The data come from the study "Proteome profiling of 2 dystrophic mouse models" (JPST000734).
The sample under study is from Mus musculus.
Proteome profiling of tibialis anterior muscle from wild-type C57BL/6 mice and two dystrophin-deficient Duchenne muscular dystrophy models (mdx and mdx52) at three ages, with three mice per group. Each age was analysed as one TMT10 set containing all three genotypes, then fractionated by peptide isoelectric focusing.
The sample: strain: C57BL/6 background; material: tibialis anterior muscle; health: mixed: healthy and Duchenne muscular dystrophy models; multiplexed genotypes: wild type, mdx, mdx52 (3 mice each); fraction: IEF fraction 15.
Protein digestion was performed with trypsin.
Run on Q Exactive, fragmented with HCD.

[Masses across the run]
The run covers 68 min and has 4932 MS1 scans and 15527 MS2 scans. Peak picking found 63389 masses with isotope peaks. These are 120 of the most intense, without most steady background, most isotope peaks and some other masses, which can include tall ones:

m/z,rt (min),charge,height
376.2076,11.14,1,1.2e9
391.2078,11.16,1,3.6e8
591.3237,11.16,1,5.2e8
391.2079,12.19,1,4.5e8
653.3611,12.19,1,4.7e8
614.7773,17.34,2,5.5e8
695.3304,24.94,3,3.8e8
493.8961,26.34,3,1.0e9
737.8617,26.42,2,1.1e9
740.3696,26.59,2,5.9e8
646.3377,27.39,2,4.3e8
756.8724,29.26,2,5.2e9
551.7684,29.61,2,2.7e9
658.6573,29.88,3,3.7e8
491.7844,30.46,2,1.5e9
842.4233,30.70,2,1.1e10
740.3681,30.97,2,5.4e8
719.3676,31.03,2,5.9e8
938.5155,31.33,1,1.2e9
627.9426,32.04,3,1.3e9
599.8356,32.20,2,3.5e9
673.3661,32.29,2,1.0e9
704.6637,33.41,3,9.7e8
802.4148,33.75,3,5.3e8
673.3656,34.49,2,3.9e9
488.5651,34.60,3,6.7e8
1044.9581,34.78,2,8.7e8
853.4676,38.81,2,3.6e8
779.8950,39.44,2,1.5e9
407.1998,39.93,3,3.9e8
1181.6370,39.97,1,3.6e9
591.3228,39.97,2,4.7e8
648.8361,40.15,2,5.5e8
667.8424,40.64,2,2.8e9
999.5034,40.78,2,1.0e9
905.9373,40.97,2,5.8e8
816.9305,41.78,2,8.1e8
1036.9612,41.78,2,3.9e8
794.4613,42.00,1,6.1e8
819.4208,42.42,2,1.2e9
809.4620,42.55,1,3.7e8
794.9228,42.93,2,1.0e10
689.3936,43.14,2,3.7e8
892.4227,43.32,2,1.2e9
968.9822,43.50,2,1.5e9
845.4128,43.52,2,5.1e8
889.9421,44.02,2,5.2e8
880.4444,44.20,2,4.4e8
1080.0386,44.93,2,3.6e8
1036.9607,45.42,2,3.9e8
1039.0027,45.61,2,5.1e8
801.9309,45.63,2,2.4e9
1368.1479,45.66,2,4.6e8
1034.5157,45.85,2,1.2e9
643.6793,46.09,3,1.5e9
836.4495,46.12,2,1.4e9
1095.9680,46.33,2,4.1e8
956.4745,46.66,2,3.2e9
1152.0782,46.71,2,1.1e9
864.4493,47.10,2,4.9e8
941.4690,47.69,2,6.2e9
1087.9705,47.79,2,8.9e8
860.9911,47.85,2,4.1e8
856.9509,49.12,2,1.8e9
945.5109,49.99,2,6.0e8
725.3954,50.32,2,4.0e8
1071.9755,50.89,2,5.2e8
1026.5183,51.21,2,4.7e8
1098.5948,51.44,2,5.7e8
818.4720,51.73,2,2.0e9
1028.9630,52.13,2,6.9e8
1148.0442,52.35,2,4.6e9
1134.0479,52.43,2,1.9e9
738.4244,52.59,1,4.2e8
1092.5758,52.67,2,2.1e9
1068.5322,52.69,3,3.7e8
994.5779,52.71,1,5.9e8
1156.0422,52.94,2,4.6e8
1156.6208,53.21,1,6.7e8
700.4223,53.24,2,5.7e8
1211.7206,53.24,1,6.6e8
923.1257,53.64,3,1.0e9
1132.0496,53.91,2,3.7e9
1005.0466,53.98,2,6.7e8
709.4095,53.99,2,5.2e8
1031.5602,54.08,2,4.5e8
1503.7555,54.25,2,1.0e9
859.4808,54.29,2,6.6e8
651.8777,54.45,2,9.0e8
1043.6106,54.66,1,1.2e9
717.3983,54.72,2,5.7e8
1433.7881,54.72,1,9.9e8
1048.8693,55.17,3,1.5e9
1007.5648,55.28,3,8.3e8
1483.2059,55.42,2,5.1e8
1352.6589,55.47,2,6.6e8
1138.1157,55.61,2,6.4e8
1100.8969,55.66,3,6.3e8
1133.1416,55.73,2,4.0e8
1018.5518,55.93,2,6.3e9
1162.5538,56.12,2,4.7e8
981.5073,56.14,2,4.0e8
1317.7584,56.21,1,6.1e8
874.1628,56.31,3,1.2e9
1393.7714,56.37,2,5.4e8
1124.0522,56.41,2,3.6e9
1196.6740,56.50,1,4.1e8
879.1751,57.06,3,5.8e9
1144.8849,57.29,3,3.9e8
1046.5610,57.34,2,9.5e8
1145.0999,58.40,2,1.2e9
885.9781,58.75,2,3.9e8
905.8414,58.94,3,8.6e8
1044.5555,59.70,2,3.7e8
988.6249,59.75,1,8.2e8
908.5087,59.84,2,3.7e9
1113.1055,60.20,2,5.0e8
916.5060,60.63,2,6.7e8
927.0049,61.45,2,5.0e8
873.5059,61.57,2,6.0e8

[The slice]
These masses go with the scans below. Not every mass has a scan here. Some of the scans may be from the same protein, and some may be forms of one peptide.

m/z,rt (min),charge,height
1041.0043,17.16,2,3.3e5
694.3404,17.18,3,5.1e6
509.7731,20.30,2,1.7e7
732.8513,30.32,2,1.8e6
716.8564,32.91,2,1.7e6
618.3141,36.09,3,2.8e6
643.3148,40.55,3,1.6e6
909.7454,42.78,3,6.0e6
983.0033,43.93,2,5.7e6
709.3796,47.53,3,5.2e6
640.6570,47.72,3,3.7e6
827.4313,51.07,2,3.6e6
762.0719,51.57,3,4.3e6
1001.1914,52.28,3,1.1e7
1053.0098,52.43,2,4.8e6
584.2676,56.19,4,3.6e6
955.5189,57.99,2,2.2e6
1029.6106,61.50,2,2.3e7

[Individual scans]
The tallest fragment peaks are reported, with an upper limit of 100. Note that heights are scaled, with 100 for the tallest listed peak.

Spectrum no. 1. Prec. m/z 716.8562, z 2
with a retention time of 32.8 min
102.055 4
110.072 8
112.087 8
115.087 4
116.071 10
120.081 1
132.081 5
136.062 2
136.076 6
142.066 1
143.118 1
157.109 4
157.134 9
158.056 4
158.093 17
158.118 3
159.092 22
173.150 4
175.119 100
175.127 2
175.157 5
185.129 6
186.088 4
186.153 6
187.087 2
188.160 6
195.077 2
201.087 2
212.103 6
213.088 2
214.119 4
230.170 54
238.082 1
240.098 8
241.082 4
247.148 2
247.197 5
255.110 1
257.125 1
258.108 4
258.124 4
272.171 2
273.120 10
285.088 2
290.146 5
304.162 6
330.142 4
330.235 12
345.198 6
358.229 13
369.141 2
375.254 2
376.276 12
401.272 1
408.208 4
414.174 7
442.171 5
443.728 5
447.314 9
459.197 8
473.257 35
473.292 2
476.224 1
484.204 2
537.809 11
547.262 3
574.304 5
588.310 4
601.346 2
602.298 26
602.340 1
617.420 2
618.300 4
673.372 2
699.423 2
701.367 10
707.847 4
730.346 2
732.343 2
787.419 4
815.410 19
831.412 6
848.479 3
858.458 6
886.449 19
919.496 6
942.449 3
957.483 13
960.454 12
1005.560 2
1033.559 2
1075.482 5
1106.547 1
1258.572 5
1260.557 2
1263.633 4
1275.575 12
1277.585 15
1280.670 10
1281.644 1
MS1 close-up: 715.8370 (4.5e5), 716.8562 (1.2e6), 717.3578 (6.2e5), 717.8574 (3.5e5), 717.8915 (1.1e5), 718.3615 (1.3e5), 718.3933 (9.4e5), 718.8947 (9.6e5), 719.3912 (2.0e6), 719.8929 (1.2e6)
Best hit: (tmt)-QDEVNAAWDR, probability 0.99
From: Spectrin alpha chain, erythrocytic 1 (Spta1, P08032)
Assigned peaks:
Imm-E	102.055
Imm-R-NH3	112.087
y1-H2O	157.109
y1-NH3	158.093
Imm-W	159.092
y1	175.119
int NA	186.088
int VN	214.119
intact tag	230.170
int NAA	257.125
int AW	258.124
y2-NH3	273.120
y2	290.146
a1	330.235
b1	358.229
y3-NH3	459.197
b2	473.257
y3	476.224
y4	547.262
a3	574.304
b3	602.298
y5	618.300
a4	673.372
b4	701.367
prec-H2O^2	707.847
y6	732.343
a5	787.419
b5	815.410
y7	831.412
a6	858.458
b6	886.449
y8-H2O	942.449
b7	957.483
y8	960.454
y9	1075.482

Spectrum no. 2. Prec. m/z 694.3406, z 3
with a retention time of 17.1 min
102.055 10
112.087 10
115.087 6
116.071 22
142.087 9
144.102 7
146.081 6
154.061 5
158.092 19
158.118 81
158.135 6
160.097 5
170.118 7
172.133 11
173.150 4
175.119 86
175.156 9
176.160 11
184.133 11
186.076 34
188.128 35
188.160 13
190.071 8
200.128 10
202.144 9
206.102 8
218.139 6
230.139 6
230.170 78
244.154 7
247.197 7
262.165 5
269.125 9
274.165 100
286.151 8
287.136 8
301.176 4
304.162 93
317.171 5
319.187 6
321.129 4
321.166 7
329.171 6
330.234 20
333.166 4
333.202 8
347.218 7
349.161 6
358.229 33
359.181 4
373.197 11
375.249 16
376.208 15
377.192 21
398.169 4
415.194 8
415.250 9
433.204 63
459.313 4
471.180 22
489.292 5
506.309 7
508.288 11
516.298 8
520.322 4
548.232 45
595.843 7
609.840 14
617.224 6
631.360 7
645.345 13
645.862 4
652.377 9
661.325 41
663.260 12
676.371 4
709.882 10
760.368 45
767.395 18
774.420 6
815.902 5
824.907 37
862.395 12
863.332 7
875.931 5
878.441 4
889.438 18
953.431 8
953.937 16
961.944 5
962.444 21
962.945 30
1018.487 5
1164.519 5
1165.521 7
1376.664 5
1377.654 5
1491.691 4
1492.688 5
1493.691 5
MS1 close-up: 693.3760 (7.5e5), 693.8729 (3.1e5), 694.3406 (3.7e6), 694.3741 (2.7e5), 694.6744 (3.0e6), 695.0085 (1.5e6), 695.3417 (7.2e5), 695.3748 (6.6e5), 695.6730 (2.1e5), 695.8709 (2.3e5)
Best hit: (tmt)-QGTEDTK(tmt)AEDDEER, probability 0.99
From: Kelch-like protein 40 (Klhl40, Q9D783)
Assigned peaks:
Imm-E	102.055
Imm-R-NH3	112.087
y1-NH3	158.092
y1	175.119
intact tag	230.170
y2-H2O	286.151
y2-NH3	287.136
y2	304.162
a1	330.234
b1	358.229
y3-H2O	415.194
b2	415.250
y3	433.204
int TK(tmt)	459.313
b3	516.298
y4	548.232
b7^2	609.840
b4	645.345
y9^2	661.325
y5	663.260
b9^2	709.882
b5	760.368
b10^2	767.395
b11-H2O^2	815.902
b11^2	824.907
y13^2	862.395
y7	863.332

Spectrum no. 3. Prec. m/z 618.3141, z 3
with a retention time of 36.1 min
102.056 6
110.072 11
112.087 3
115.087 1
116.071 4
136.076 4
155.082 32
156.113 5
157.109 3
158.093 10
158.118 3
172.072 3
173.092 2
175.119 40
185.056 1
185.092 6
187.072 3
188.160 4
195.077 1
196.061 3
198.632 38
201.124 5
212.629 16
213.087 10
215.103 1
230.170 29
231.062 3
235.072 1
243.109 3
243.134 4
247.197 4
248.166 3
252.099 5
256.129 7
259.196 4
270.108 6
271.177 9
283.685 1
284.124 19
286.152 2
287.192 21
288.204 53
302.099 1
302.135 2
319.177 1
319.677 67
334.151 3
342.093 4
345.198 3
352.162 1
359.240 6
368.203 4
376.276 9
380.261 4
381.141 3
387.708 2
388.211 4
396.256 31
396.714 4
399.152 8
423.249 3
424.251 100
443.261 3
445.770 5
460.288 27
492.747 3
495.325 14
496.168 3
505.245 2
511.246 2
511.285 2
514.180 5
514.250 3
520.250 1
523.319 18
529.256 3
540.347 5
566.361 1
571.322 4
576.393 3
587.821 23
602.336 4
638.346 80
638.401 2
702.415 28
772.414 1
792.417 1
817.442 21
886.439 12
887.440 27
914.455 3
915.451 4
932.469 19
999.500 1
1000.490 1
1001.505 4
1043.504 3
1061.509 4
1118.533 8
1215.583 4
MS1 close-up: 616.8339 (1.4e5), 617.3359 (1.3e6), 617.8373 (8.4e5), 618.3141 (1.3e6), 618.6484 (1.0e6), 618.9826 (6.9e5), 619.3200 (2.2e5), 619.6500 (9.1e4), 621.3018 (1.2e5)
Best hit: (tmt)-GHVDPGEN(deam)DLETALR, probability 0.99
From: Bis(5'-nucleosyl)-tetraphosphatase [asymmetrical] (Nudt2, P56380)
Assigned peaks:
Imm-E	102.056
Imm-H	110.072
Imm-R-NH3	112.087
int PG	155.082
y1-H2O	157.109
y1-NH3	158.093
int TA	173.092
y1	175.119
int DP-CO	185.092
int GE	187.072
b2^2	212.629
int DP	213.087
int VD	215.103
intact tag	230.170
int N(deam)D	231.062
int LE	243.134
a1	259.196
int DPG	270.108
y2-NH3	271.177
int PGE	284.124
b1	287.192
y2	288.204
int GEN(deam)	302.099
int ETA	302.135
b4^2	319.677
int HVD	352.162
y3	359.240
b5^2	368.203
b6-H2O^2	387.708
a2	396.256
b6^2	396.714
int DPGE	399.152
b2	424.251
y4-NH3	443.261
y4	460.288
a3	495.325
int PGEN(deam)D	514.180
b3	523.319
y5-H2O	571.322
b4	638.346
y6	702.415
b6	792.417
y7	817.442
y8-H2O	914.455
y8	932.469
y9-H2O	1043.504
y9	1061.509
y10	1118.533
y11	1215.583

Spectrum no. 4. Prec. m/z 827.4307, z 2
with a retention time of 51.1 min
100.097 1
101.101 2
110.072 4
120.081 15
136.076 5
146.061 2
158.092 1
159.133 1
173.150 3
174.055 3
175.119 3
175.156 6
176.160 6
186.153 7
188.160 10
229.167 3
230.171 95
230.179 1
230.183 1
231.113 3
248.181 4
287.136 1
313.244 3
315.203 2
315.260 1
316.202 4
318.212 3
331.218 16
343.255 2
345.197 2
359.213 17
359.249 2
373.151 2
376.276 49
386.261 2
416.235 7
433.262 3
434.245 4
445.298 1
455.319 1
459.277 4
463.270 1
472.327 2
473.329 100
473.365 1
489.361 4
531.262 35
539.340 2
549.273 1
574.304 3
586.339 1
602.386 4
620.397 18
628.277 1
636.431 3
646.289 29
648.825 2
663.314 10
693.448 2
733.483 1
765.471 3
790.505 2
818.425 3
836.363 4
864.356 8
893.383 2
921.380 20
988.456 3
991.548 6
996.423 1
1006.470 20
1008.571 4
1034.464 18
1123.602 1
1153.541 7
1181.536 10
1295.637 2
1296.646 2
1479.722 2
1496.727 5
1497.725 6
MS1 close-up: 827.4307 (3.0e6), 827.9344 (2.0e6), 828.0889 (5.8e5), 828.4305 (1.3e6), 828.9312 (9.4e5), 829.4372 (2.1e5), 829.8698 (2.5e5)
Best hit: (tmt)-EGDDW(diox)GIFPK(tmt), probability 0.90
From: Peptidyl-prolyl cis-trans isomerase D (Ppid, Q9CR16)
Assigned peaks:
Imm-F	120.081
intact tag	230.171
a1	331.218
b1	359.213
y1-NH3	359.249
y1	376.276
b2	416.235
y2-H2O	455.319
y2	473.329
b3	531.262
y3-H2O	602.386
y3	620.397
b4-H2O	628.277
b4	646.289
y4	733.483
y5	790.505
prec-H2O^2	818.425
a5	836.363
b5	864.356
a6	893.383
b6	921.380
y6-NH3	991.548
a7	1006.470
y6	1008.571
b7	1034.464
y7	1123.602
a8	1153.541
b8	1181.536
y9	1295.637
y9 M+1	1296.646

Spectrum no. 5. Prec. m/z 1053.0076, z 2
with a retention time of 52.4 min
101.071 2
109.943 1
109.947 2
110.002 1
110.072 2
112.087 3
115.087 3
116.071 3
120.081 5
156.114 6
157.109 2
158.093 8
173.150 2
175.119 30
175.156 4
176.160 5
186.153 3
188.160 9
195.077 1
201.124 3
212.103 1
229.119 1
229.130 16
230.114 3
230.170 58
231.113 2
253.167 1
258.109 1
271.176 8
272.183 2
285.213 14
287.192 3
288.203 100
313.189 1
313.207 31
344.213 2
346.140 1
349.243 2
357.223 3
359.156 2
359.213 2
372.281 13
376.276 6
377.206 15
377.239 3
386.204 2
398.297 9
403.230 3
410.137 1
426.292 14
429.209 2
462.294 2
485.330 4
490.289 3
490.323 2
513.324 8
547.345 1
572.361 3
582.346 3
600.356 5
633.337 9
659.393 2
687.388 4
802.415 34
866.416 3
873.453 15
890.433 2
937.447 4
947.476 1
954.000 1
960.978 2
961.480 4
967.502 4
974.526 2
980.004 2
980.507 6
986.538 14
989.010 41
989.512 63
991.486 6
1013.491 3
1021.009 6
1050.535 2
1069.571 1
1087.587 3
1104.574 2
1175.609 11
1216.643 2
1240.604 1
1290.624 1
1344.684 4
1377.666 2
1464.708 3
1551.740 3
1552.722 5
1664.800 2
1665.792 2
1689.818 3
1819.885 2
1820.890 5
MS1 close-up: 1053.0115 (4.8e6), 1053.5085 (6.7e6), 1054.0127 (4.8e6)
Best hit: (tmt)-M(ox)ISSSDAITQEFM(ox)DLR, probability 0.99
From: Microtubule-actin cross-linking factor 1, isoforms 1/2/3/4 (Macf1, Q9QXZ0)
Assigned peaks:
Imm-Q	101.071
Imm-R-NH3	112.087
Imm-F	120.081
y1-H2O	157.109
y1-NH3	158.093
y1	175.119
intact tag	230.170
y2-NH3	271.176
y2	288.203
int TQE	359.156
b1	377.206
y3-NH3	386.204
y3	403.230
int FM(ox)D	410.137
b2-CH4SO	426.292
a2	462.294
b2	490.289
b3-CH4SO	513.324
b4-CH4SO	600.356
y5-CH4SO	633.337
b5-CH4SO	687.388
b6-CH4SO	802.415
b6	866.416
b7-CH4SO	873.453
y7-CH4SO	890.433
b7	937.447
b8-CH4SO	986.538
y8-CH4SO	991.486
prec-CH4SO^2	1021.009
b8	1050.535
b9-CH4SO	1087.587
y9-CH4SO	1104.574
y10-CH4SO	1175.609
b11-CH4SO	1344.684
y12-CH4SO	1377.666

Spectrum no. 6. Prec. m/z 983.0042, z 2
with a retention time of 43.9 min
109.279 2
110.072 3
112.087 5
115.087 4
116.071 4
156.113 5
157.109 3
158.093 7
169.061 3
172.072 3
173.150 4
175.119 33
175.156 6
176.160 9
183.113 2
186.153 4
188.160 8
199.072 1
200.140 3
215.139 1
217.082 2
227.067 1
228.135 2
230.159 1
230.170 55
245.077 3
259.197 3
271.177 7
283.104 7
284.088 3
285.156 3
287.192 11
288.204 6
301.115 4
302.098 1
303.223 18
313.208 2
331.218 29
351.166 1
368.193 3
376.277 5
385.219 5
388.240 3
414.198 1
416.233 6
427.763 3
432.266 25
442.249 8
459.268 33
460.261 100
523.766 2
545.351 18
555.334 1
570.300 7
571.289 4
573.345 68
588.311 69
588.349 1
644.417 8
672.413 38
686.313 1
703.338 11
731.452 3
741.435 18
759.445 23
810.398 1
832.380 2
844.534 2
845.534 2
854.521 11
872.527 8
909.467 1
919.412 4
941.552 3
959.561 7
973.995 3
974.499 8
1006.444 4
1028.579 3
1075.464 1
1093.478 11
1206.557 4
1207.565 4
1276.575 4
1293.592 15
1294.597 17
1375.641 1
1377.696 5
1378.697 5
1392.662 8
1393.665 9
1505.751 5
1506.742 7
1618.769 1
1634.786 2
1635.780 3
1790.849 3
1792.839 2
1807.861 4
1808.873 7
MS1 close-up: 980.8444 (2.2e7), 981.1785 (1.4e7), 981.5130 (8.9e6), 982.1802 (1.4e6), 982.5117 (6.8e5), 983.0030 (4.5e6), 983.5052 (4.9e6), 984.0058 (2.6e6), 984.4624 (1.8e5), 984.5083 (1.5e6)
Best hit: (tmt)-TELVSISSSEDEGNLR, probability 0.99
From: Microtubule-actin cross-linking factor 1, isoforms 1/2/3/4 (Macf1, Q9QXZ0)
Assigned peaks:
Imm-R-NH3	112.087
y1-H2O	157.109
y1-NH3	158.093
int GN	172.072
y1	175.119
int SE-H2O	199.072
int NL-CO	200.140
int SE	217.082
int ED-H2O	227.067
int NL	228.135
intact tag	230.170
int ED	245.077
y2-NH3	271.177
int EGN-H2O	283.104
int DEG-H2O	284.088
int GNL	285.156
y2	288.204
int EGN	301.115
int DEG	302.098
a1	303.223
b1	331.218
y3-NH3	385.219
int EGNL	414.198
a2	432.266
b2-H2O	442.249
y4	459.268
b2	460.261
a3	545.351
b3-H2O	555.334
y5-H2O	570.300
y5-NH3	571.289
b3	573.345
y5	588.311
a4	644.417
b4	672.413
y6-NH3	686.313
y6	703.338
a5	731.452
b5-H2O	741.435
b5	759.445
y7	832.380
a6	844.534
a6 M+1	845.534
b6-H2O	854.521
b6	872.527
y8	919.412
b7-H2O	941.552
b7	959.561
prec-H2O^2	973.995
prec-NH3^2	974.499
y9	1006.444
b8-H2O	1028.579
y10-H2O	1075.464
y10	1093.478
y11	1206.557
y11 M+1	1207.565
y12-NH3	1276.575
y12	1293.592
y12 M+1	1294.597
y13-NH3	1375.641
b11	1377.696
b11 M+1	1378.697
y13	1392.662
y13 M+1	1393.665
y14	1505.751
b12	1506.742
y15	1634.786
y15 M+1	1635.780

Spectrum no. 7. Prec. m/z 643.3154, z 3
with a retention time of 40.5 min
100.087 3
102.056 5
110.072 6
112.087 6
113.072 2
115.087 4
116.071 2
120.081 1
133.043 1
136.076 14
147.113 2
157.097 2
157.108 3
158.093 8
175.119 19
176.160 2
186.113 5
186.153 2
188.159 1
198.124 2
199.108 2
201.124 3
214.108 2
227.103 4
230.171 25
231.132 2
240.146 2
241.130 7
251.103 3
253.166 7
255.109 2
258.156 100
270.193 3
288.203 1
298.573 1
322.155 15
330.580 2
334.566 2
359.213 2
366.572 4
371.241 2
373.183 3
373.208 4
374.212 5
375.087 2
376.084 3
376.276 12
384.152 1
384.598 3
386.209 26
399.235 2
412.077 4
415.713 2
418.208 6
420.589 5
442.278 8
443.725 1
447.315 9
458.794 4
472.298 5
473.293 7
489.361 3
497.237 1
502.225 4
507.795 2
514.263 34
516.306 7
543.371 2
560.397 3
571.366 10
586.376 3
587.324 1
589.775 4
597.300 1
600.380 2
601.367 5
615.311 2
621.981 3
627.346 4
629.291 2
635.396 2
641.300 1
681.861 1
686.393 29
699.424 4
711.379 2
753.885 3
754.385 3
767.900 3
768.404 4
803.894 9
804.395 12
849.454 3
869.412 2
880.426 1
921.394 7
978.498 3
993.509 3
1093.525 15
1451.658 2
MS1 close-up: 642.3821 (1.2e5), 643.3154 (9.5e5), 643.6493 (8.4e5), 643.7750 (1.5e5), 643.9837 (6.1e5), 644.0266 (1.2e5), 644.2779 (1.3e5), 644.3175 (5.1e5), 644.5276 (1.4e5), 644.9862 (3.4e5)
Best hit: (tmt)-LK(succ)DYEDLREDM(ox)R, probability 0.90
From: Laminin subunit gamma-1 (Lamc1, P02468)
Assigned peaks:
Imm-E	102.056
Imm-R-NH3	112.087
Imm-Y	136.076
y1-H2O	157.108
y1-NH3	158.093
y1	175.119
intact tag	230.171
y2-CH4SO	258.156
y2	322.155
y3-CH4SO	373.183
y6-CH4SO^2	386.209
int LRE	399.235
y6^2	418.208
y4-CH4SO	502.225
int EDLR	514.263
a2	543.371
b2	571.366
prec-CH4SO^3	621.981
b8^2	681.861
b3	686.393
b10^2	803.894
b10^2 M+1	804.395
b4	849.454
b5	978.498
b6	1093.525

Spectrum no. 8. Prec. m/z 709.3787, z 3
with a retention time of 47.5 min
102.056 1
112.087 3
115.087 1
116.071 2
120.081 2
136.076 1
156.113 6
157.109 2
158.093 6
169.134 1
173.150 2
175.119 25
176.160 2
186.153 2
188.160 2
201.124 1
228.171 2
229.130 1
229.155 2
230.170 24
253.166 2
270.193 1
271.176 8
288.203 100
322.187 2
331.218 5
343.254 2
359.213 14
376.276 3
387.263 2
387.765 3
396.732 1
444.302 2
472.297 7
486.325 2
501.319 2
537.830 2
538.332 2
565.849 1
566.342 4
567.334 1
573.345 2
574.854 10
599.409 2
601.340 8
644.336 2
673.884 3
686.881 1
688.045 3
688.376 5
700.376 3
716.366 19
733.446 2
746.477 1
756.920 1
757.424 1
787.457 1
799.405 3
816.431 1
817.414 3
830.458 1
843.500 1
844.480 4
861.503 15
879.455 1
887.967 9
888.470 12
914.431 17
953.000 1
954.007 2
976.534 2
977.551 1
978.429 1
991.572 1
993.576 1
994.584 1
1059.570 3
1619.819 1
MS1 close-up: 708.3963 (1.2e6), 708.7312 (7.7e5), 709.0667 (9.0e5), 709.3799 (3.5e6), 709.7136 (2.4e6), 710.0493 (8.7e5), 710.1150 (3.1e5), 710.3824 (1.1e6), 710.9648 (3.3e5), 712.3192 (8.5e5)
Best hit: (tmt)-ELEDM(ox)N(deam)QK(tmt)LFDLR, probability 0.99
From: Troponin I, fast skeletal muscle (Tnni2, P13412)
Assigned peaks:
Imm-E	102.056
Imm-R-NH3	112.087
Imm-F	120.081
y1-H2O	157.109
y1-NH3	158.093
y1	175.119
intact tag	230.170
y2-H2O	270.193
y2-NH3	271.176
y2	288.203
a1	331.218
b1	359.213
a2	444.302
b2	472.297
int QK(tmt)	486.325
y7-H2O^2	565.849
y7-NH3^2	566.342
a3	573.345
y7^2	574.854
int QK(tmt)L	599.409
b3	601.340
prec-CH4SO^3	688.045
a4	688.376
b4	716.366
int K(tmt)LFD	733.446
int QK(tmt)LF	746.477
b5-CH4SO	799.405
b6-CH4SO	914.431
b6	978.429

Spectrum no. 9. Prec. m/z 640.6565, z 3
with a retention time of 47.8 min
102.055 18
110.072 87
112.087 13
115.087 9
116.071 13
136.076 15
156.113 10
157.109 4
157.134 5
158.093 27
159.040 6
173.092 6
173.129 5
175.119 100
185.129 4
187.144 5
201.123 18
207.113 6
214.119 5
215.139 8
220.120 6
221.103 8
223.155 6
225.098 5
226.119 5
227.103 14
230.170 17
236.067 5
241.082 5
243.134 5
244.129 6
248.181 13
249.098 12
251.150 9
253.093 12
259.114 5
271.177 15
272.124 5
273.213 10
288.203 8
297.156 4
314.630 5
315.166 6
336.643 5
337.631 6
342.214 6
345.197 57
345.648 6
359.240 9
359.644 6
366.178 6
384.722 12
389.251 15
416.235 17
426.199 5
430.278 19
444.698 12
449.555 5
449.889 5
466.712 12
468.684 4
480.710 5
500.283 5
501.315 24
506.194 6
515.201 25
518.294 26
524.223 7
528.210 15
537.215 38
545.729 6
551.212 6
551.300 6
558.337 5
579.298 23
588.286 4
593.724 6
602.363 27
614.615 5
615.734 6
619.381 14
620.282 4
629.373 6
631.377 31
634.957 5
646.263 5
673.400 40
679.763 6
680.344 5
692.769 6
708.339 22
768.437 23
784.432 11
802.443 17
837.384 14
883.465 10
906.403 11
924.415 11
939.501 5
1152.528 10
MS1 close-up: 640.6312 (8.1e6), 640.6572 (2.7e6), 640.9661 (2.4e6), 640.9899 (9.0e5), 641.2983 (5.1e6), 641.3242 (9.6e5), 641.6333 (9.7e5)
Best hit: (tmt)-N(deam)AYEESLDHLETLR, probability 0.99
From: Myosin-8 (Myh8, P13542)
Assigned peaks:
Imm-E	102.055
Imm-H	110.072
Imm-R-NH3	112.087
Imm-Y	136.076
y1-H2O	157.109
y1-NH3	158.093
int SL-CO	173.129
y1	175.119
int TL-CO	187.144
int SL	201.123
int TL	215.139
int HL-CO	223.155
int DH-CO	225.098
intact tag	230.170
int LE	243.134
int HL	251.150
int DH	253.093
y2-NH3	271.177
y2	288.203
b1	345.197
int LDH	366.178
y6^2	384.722
y3	389.251
b2	416.235
y4-H2O	500.283
y4	518.294
a3	551.300
b3	579.298
y5	631.377
a4	680.344
b4	708.339
y6	768.437
b5	837.384
y7	883.465
b6-H2O	906.403
b6	924.415
b8	1152.528

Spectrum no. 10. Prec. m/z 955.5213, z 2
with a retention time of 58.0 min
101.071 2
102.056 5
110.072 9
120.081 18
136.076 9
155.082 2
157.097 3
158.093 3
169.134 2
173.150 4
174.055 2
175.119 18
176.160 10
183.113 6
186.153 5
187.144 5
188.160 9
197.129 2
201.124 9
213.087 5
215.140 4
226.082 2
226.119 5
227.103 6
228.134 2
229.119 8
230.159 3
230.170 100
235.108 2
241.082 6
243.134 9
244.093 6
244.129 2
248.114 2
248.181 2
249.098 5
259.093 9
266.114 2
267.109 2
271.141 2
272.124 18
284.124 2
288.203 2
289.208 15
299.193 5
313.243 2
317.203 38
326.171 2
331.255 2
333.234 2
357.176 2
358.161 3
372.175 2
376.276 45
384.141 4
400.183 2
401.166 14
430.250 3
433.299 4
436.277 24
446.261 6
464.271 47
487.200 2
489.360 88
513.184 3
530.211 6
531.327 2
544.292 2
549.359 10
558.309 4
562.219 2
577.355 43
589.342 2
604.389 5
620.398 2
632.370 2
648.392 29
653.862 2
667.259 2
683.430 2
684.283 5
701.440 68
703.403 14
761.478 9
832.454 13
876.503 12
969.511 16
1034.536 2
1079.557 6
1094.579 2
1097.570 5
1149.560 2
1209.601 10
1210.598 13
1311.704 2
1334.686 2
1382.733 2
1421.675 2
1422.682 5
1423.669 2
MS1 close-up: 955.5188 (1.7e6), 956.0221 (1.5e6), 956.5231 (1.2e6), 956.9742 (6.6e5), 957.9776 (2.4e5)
Best hit: (tmt)-SFLALDW(diox)DPDLK(tmt), probability 0.90
From: Ubiquitin carboxyl-terminal hydrolase 15 (Usp15, Q8R5H1)
Assigned peaks:
Imm-F	120.081
int LD-CO	201.124
int DP	213.087
int LD	229.119
intact tag	230.170
a1	289.208
b1	317.203
int PDL	326.171
y1	376.276
a2	436.277
b2-H2O	446.261
b2	464.271
y2	489.360
a3	549.359
int LDW(diox)D	562.219
b3	577.355
y3	604.389
a4	620.398
b4	648.392
y4-H2O	683.430
y4	701.440
b5	761.478
b6	876.503
y6	1034.536
b7	1094.579
y7	1149.560
b8	1209.601
b8 M+1	1210.598
b10	1421.675

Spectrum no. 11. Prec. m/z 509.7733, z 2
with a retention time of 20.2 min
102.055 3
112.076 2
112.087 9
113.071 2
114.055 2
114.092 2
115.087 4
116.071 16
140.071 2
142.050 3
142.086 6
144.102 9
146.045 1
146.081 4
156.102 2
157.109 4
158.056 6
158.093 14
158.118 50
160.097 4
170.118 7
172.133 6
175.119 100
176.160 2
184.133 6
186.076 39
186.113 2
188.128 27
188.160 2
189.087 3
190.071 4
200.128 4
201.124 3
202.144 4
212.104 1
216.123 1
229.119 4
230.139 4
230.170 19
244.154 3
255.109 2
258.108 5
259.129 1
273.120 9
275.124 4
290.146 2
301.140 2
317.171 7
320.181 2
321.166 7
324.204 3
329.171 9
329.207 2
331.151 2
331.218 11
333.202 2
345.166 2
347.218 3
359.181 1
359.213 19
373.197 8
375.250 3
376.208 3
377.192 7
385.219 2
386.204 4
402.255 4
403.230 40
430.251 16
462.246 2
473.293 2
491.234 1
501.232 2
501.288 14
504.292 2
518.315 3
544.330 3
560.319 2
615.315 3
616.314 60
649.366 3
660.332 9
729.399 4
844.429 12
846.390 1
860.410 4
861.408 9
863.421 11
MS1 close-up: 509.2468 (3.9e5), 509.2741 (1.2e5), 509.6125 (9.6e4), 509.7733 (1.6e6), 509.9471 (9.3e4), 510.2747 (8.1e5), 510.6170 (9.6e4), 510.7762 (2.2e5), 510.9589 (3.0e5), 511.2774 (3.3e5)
Best hit: (tmt)-EAADLDR, probability 0.98
From: Laminin subunit gamma-1 (Lamc1, P02468)
Assigned peaks:
Imm-E	102.055
Imm-R-NH3	112.087
y1-H2O	157.109
y1-NH3	158.093
y1	175.119
int DL-CO	201.124
int DL	229.119
intact tag	230.170
int AAD	258.108
y2-NH3	273.120
y2	290.146
a1	331.218
b1	359.213
y3-H2O	385.219
y3-NH3	386.204
a2	402.255
y3	403.230
b2	430.251
a3	473.293
y4-NH3	501.232
b3	501.288
b4	616.314
y6	660.332
b5	729.399
b6	844.429

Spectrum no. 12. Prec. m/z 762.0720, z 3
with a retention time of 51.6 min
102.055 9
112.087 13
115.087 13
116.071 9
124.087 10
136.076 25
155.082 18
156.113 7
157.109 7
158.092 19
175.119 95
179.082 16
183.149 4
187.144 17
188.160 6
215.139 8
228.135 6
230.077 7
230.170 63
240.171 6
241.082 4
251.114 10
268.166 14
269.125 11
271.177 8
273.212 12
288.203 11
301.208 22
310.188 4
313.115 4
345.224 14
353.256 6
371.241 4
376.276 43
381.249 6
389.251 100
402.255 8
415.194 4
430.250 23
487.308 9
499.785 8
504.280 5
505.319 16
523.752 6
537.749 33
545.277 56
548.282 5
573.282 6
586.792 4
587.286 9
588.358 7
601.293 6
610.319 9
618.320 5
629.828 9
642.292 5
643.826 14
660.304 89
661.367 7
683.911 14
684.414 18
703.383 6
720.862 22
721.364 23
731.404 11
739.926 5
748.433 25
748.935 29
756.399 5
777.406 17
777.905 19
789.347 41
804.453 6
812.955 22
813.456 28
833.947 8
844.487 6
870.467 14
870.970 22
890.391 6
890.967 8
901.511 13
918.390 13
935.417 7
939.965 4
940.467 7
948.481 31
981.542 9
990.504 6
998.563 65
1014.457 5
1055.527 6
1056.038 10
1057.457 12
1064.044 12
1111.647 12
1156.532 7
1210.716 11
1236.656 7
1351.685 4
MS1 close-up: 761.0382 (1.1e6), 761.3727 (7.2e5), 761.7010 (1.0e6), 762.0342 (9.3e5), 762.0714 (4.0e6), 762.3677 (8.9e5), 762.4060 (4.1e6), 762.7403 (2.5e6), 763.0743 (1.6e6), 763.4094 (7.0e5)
Best hit: (tmt)-AEDDEERVLPGILNDTLR, probability 0.99
From: Kelch-like protein 40 (Klhl40, Q9D783)
Assigned peaks:
Imm-E	102.055
Imm-R-NH3	112.087
int PG	155.082
y1-H2O	157.109
y1-NH3	158.092
y1	175.119
int TL-CO	187.144
int TL	215.139
int LN	228.135
int ND	230.077
intact tag	230.170
int LPG	268.166
y2-NH3	271.177
a1	273.212
y2	288.203
b1	301.208
y3-H2O	371.241
int LPGI	381.249
y3	389.251
a2	402.255
int EER	415.194
b2	430.250
y9^2	499.785
y4	504.280
b7^2	537.749
b3	545.277
b8^2	587.286
y5-NH3	601.293
int PGILND	610.319
y5	618.320
b4-H2O	642.292
b9^2	643.826
b4	660.304
y12^2	683.911
y12^2 M+1	684.414
b11^2	720.862
b11^2 M+1	721.364
y6	731.404
y13-NH3^2	739.926
y13^2	748.433
y13^2 M+1	748.935
prec-NH3^3	756.399
b12^2	777.406
b12^2 M+1	777.905
b5	789.347
y14^2	812.955
y14^2 M+1	813.456
b13^2	833.947
y7	844.487
y15^2	870.467
y15^2 M+1	870.970
a6	890.391
b14^2	890.967
y8	901.511
b6	918.390
b15-NH3^2	939.965
b15-NH3^2 M+1	940.467
b15^2	948.481
y9-NH3	981.542
y9	998.563
b7-NH3	1057.457
y10	1111.647
b8-NH3	1156.532
y11	1210.716

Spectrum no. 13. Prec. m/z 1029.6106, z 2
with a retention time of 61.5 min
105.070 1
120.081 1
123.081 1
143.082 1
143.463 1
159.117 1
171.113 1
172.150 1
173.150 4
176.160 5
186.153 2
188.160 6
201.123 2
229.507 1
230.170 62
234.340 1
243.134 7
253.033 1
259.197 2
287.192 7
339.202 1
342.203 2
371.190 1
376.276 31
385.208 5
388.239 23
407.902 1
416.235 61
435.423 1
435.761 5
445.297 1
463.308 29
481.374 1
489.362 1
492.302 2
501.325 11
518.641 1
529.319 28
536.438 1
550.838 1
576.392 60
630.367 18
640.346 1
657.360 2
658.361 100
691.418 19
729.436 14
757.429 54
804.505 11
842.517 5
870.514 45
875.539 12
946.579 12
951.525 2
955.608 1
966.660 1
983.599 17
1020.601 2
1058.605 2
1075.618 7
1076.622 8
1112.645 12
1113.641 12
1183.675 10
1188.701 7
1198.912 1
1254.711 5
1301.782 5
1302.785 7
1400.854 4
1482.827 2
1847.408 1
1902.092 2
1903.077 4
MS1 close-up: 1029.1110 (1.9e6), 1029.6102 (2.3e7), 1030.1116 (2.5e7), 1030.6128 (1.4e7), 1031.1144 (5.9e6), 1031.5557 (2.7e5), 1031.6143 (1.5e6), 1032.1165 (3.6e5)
Best hit: (tmt)-GELEVLLEAAIDLSK(tmt), probability 0.99
From: Ubiquitin carboxyl-terminal hydrolase 9X (Usp9x, P70398)
Assigned peaks:
int AA	143.082
int LS	201.123
intact tag	230.170
int EL	243.134
a1	259.197
b1	287.192
int LEV	342.203
int AAID	371.190
y1	376.276
int LEAA	385.208
a2	388.239
b2	416.235
y2-H2O	445.297
y2	463.308
a3	501.325
b3	529.319
y3	576.392
a4	630.367
b4-H2O	640.346
b4	658.361
y4	691.418
a5	729.436
b5	757.429
y5	804.505
a6	842.517
b6	870.514
y6	875.539
y7	946.579
a7	955.608
b7	983.599
prec-H2O^2	1020.601
y8	1075.618
y8 M+1	1076.622
b8	1112.645
b8 M+1	1113.641
b9	1183.675
y9	1188.701
b10	1254.711
y10	1301.782
y10 M+1	1302.785
y11	1400.854
b12	1482.827

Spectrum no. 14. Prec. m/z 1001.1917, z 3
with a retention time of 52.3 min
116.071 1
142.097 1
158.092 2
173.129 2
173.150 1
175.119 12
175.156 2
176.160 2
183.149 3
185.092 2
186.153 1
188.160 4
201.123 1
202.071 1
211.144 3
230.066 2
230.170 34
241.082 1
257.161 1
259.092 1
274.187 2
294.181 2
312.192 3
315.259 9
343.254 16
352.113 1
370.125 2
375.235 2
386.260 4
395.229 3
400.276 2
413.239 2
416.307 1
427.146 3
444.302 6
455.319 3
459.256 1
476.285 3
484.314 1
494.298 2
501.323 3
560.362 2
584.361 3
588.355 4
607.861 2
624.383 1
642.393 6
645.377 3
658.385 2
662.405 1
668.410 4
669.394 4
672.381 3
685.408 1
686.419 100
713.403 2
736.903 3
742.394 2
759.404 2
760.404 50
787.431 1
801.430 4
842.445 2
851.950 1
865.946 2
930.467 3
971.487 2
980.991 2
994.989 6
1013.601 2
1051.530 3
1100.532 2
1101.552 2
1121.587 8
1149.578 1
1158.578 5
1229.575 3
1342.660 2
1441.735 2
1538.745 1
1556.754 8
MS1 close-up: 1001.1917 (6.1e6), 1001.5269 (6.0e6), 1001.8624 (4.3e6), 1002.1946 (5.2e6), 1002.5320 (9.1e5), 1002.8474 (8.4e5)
Best hit: (tmt)-LTGSGDPK(tmt)EEEEEELVDPLTTVR, probability 0.99
From: Cytochrome b-c1 complex subunit 6, mitochondrial (Uqcrh, P99028)
Assigned peaks:
y1-NH3	158.092
int TV-CO	173.129
y1	175.119
int PL-CO	183.149
int TV	201.123
int PL	211.144
intact tag	230.170
int EE-H2O	241.082
y2-NH3	257.161
int EE	259.092
y2	274.187
int PLT-H2O	294.181
int PLT	312.192
a1	315.259
b1	343.254
y3	375.235
int PLTT	413.239
a2	416.307
b2	444.302
int PK(tmt)	455.319
y4-NH3	459.256
y4	476.285
b3	501.323
a4	560.362
int PK(tmt)E	584.361
b4	588.355
b8^2	607.861
b5	645.377
y6-H2O	668.410
y6-NH3	669.394
b9^2	672.381
y6	686.419
int PK(tmt)EE	713.403
b10^2	736.903
b6-H2O	742.394
b6	760.404
b11^2	801.430
int PK(tmt)EEE	842.445
b12^2	865.946
b13^2	930.467
int PK(tmt)EEEE	971.487
b14^2	994.989
y9	1013.601
b15^2	1051.530
y17^2	1121.587
b17-H2O^2	1149.578
b17^2	1158.578

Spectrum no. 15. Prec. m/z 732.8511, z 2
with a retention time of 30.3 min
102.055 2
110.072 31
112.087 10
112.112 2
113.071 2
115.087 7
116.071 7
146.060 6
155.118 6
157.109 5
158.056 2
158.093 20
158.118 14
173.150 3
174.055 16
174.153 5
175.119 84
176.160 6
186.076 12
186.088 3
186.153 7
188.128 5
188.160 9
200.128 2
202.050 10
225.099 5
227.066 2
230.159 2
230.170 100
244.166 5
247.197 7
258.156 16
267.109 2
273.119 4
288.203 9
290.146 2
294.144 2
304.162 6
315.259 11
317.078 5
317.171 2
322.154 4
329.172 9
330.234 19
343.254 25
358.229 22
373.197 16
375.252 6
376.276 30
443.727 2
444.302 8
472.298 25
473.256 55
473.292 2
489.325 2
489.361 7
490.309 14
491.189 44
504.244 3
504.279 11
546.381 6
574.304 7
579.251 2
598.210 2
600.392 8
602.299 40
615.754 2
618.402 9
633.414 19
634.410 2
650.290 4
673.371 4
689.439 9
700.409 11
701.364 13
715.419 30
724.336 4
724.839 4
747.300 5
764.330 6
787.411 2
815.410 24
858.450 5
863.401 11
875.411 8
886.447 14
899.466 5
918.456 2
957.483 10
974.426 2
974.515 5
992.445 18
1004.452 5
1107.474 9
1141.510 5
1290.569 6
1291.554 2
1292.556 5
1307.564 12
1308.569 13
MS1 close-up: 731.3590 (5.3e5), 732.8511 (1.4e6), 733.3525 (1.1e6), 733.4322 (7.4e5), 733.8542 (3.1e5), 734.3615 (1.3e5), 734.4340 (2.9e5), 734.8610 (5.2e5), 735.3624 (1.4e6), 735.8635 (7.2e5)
Relative to scan 1, this peptide measures about 31.99 Da heavier. Shared peaks include scan 1's b2, b3, b4, b5, b6, b7, y1 and y2. Shifted by that mass: that scan's y4 to 579.251, y5 to 650.290, y6 to 764.330, y7 to 863.401, y8 to 992.445.
Best hit: (tmt)-QDEVNAAW(diox)DR, probability 0.90
From: Spectrin alpha chain, erythrocytic 1 (Spta1, P08032)
Assigned peaks:
Imm-E	102.055
Imm-R-NH3	112.087
y1-H2O	157.109
y1-NH3	158.093
y1	175.119
intact tag	230.170
y2-NH3	273.119
y2	290.146
a1	330.234
b1	358.229
b2	473.256
y3-NH3	491.189
a3	574.304
y4	579.251
b3	602.299
y5	650.290
a4	673.371
b4	701.364
prec-NH3^2	724.336
prec-NH3^2 M+1	724.839
y6-NH3	747.300
y6	764.330
a5	787.411
b5	815.410
a6	858.450
y7	863.401
b6	886.447
b7	957.483
y8-H2O	974.426
y8	992.445
y9	1107.474

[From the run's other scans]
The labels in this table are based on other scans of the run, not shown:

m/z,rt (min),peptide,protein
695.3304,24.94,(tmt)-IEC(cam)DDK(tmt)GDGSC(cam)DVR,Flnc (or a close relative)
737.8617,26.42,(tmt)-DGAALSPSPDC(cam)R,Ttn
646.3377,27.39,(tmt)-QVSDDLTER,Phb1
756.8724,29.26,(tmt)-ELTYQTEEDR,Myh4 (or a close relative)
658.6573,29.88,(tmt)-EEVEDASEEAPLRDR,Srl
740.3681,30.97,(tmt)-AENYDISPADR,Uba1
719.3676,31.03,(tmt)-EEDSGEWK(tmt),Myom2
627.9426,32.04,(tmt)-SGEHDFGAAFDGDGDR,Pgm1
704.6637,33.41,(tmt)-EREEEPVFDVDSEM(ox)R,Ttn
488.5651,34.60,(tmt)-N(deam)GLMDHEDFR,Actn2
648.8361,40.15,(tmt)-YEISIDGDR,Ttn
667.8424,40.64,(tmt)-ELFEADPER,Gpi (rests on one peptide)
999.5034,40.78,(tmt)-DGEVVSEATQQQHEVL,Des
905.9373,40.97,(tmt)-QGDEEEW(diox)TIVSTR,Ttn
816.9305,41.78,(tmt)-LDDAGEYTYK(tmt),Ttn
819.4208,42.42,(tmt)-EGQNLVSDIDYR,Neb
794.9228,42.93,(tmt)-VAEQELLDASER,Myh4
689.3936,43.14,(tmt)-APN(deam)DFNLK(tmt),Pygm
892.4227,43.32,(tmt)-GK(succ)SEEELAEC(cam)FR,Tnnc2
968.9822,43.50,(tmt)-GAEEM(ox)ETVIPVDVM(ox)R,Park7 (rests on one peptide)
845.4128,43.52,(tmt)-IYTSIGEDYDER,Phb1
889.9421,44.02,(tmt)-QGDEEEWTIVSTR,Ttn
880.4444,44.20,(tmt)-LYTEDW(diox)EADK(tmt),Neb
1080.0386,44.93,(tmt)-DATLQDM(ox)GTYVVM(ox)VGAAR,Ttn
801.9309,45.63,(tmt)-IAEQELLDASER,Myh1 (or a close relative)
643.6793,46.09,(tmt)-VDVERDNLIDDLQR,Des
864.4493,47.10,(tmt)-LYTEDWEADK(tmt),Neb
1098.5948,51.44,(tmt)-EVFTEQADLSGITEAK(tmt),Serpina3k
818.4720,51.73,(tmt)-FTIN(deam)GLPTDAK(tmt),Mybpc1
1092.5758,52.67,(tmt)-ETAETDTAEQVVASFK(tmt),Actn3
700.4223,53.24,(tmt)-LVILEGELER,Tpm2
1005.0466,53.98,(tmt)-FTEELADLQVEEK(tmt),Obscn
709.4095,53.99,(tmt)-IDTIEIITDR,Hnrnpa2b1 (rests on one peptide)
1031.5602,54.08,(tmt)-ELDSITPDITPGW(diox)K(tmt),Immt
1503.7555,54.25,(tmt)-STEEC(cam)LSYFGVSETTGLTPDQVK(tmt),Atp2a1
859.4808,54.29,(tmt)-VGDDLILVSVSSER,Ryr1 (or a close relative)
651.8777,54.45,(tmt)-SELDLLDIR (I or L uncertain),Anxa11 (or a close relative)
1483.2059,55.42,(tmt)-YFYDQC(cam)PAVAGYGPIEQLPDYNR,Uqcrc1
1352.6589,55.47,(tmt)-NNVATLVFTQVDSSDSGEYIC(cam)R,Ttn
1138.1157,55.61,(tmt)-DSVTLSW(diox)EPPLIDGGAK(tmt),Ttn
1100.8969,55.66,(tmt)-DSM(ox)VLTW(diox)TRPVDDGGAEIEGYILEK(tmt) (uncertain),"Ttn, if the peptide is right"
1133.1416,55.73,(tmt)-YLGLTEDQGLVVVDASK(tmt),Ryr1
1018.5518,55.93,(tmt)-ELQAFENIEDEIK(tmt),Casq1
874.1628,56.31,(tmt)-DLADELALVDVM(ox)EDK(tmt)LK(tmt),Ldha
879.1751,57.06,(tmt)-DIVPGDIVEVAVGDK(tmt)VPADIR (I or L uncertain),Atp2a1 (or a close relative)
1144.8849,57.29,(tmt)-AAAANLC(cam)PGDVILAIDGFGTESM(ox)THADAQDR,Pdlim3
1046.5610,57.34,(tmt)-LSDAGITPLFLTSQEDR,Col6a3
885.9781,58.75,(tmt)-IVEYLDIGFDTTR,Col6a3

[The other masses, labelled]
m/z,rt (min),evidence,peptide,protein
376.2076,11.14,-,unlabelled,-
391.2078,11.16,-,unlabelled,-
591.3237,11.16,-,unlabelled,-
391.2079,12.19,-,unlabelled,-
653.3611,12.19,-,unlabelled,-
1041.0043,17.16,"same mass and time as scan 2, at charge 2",(tmt)-QGTEDTK(tmt)AEDDEER,Klhl40
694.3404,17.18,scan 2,(tmt)-QGTEDTK(tmt)AEDDEER,Klhl40
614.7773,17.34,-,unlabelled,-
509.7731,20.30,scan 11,(tmt)-EAADLDR,Lamc1
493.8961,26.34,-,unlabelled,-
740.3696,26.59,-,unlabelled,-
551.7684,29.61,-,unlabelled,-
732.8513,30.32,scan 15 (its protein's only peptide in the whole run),(tmt)-QDEVNAAW(diox)DR,Spta1 (rests on one peptide)
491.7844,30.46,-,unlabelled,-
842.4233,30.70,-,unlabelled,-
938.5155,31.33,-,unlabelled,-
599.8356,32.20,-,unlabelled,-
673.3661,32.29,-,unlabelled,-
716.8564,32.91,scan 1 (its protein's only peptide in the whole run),(tmt)-QDEVNAAWDR,Spta1 (rests on one peptide)
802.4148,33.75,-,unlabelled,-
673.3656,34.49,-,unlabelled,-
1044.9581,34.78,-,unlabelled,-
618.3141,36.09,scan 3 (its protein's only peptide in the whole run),(tmt)-GHVDPGEN(deam)DLETALR,Nudt2 (rests on one peptide)
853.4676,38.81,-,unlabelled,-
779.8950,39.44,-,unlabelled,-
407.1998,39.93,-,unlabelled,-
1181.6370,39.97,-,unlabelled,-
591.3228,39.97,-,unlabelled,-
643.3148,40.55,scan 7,(tmt)-LK(succ)DYEDLREDM(ox)R,Lamc1
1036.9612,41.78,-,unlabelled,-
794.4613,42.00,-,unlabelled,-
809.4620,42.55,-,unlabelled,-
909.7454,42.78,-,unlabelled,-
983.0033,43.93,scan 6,(tmt)-TELVSISSSEDEGNLR,Macf1
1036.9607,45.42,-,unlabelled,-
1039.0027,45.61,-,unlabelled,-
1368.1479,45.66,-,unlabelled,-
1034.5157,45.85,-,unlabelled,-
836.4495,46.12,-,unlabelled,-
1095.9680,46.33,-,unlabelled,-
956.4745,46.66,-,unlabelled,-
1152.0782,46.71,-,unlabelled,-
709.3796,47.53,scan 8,(tmt)-ELEDM(ox)N(deam)QK(tmt)LFDLR,Tnni2
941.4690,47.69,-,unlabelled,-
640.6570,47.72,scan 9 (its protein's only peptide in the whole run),(tmt)-N(deam)AYEESLDHLETLR,Myh8 (rests on one peptide)
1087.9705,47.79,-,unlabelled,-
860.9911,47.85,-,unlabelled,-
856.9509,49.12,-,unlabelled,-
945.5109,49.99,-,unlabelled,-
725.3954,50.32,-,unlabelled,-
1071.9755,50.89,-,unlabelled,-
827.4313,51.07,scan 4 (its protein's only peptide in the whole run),(tmt)-EGDDW(diox)GIFPK(tmt),Ppid (rests on one peptide)
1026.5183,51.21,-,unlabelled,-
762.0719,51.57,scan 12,(tmt)-AEDDEERVLPGILNDTLR,Klhl40
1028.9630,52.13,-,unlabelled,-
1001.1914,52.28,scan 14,(tmt)-LTGSGDPK(tmt)EEEEEELVDPLTTVR,Uqcrh
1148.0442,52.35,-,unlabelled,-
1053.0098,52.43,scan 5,(tmt)-M(ox)ISSSDAITQEFM(ox)DLR,Macf1
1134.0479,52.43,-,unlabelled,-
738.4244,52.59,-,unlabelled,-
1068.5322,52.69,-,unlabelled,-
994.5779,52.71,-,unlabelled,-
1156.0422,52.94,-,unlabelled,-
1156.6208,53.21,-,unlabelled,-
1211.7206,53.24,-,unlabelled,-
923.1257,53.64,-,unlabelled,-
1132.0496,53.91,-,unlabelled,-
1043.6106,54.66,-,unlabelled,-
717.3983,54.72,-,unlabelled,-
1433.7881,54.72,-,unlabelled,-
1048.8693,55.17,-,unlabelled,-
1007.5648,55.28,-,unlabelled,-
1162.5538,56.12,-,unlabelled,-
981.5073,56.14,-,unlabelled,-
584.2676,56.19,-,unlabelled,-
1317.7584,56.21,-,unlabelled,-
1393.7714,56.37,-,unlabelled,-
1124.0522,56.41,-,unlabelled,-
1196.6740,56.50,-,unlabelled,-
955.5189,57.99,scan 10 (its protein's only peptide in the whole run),(tmt)-SFLALDW(diox)DPDLK(tmt),Usp15 (rests on one peptide)
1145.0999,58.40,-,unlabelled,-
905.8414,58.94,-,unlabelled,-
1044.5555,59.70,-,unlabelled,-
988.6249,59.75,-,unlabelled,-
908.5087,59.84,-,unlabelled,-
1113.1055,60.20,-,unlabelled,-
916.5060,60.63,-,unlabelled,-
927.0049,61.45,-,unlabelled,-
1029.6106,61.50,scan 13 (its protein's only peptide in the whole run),(tmt)-GELEVLLEAAIDLSK(tmt),Usp9x (rests on one peptide)
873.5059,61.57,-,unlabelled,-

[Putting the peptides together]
- Scans 2 and 12: 2 peptides of Kelch-like protein 40 (Klhl40, Q9D783). These scans cover residues 287-311 of its 621 residues.
- Scans 5 and 6: 2 peptides of Microtubule-actin cross-linking factor 1, isoforms 1/2/3/4 (Macf1, Q9QXZ0). These scans cover residues 572-587 and 1374-1389 of its 7354 residues.
- Scans 7 and 11: 2 peptides of Laminin subunit gamma-1 (Lamc1, P02468). These scans cover residues 1290-1296 and 1302-1313 of its 1607 residues.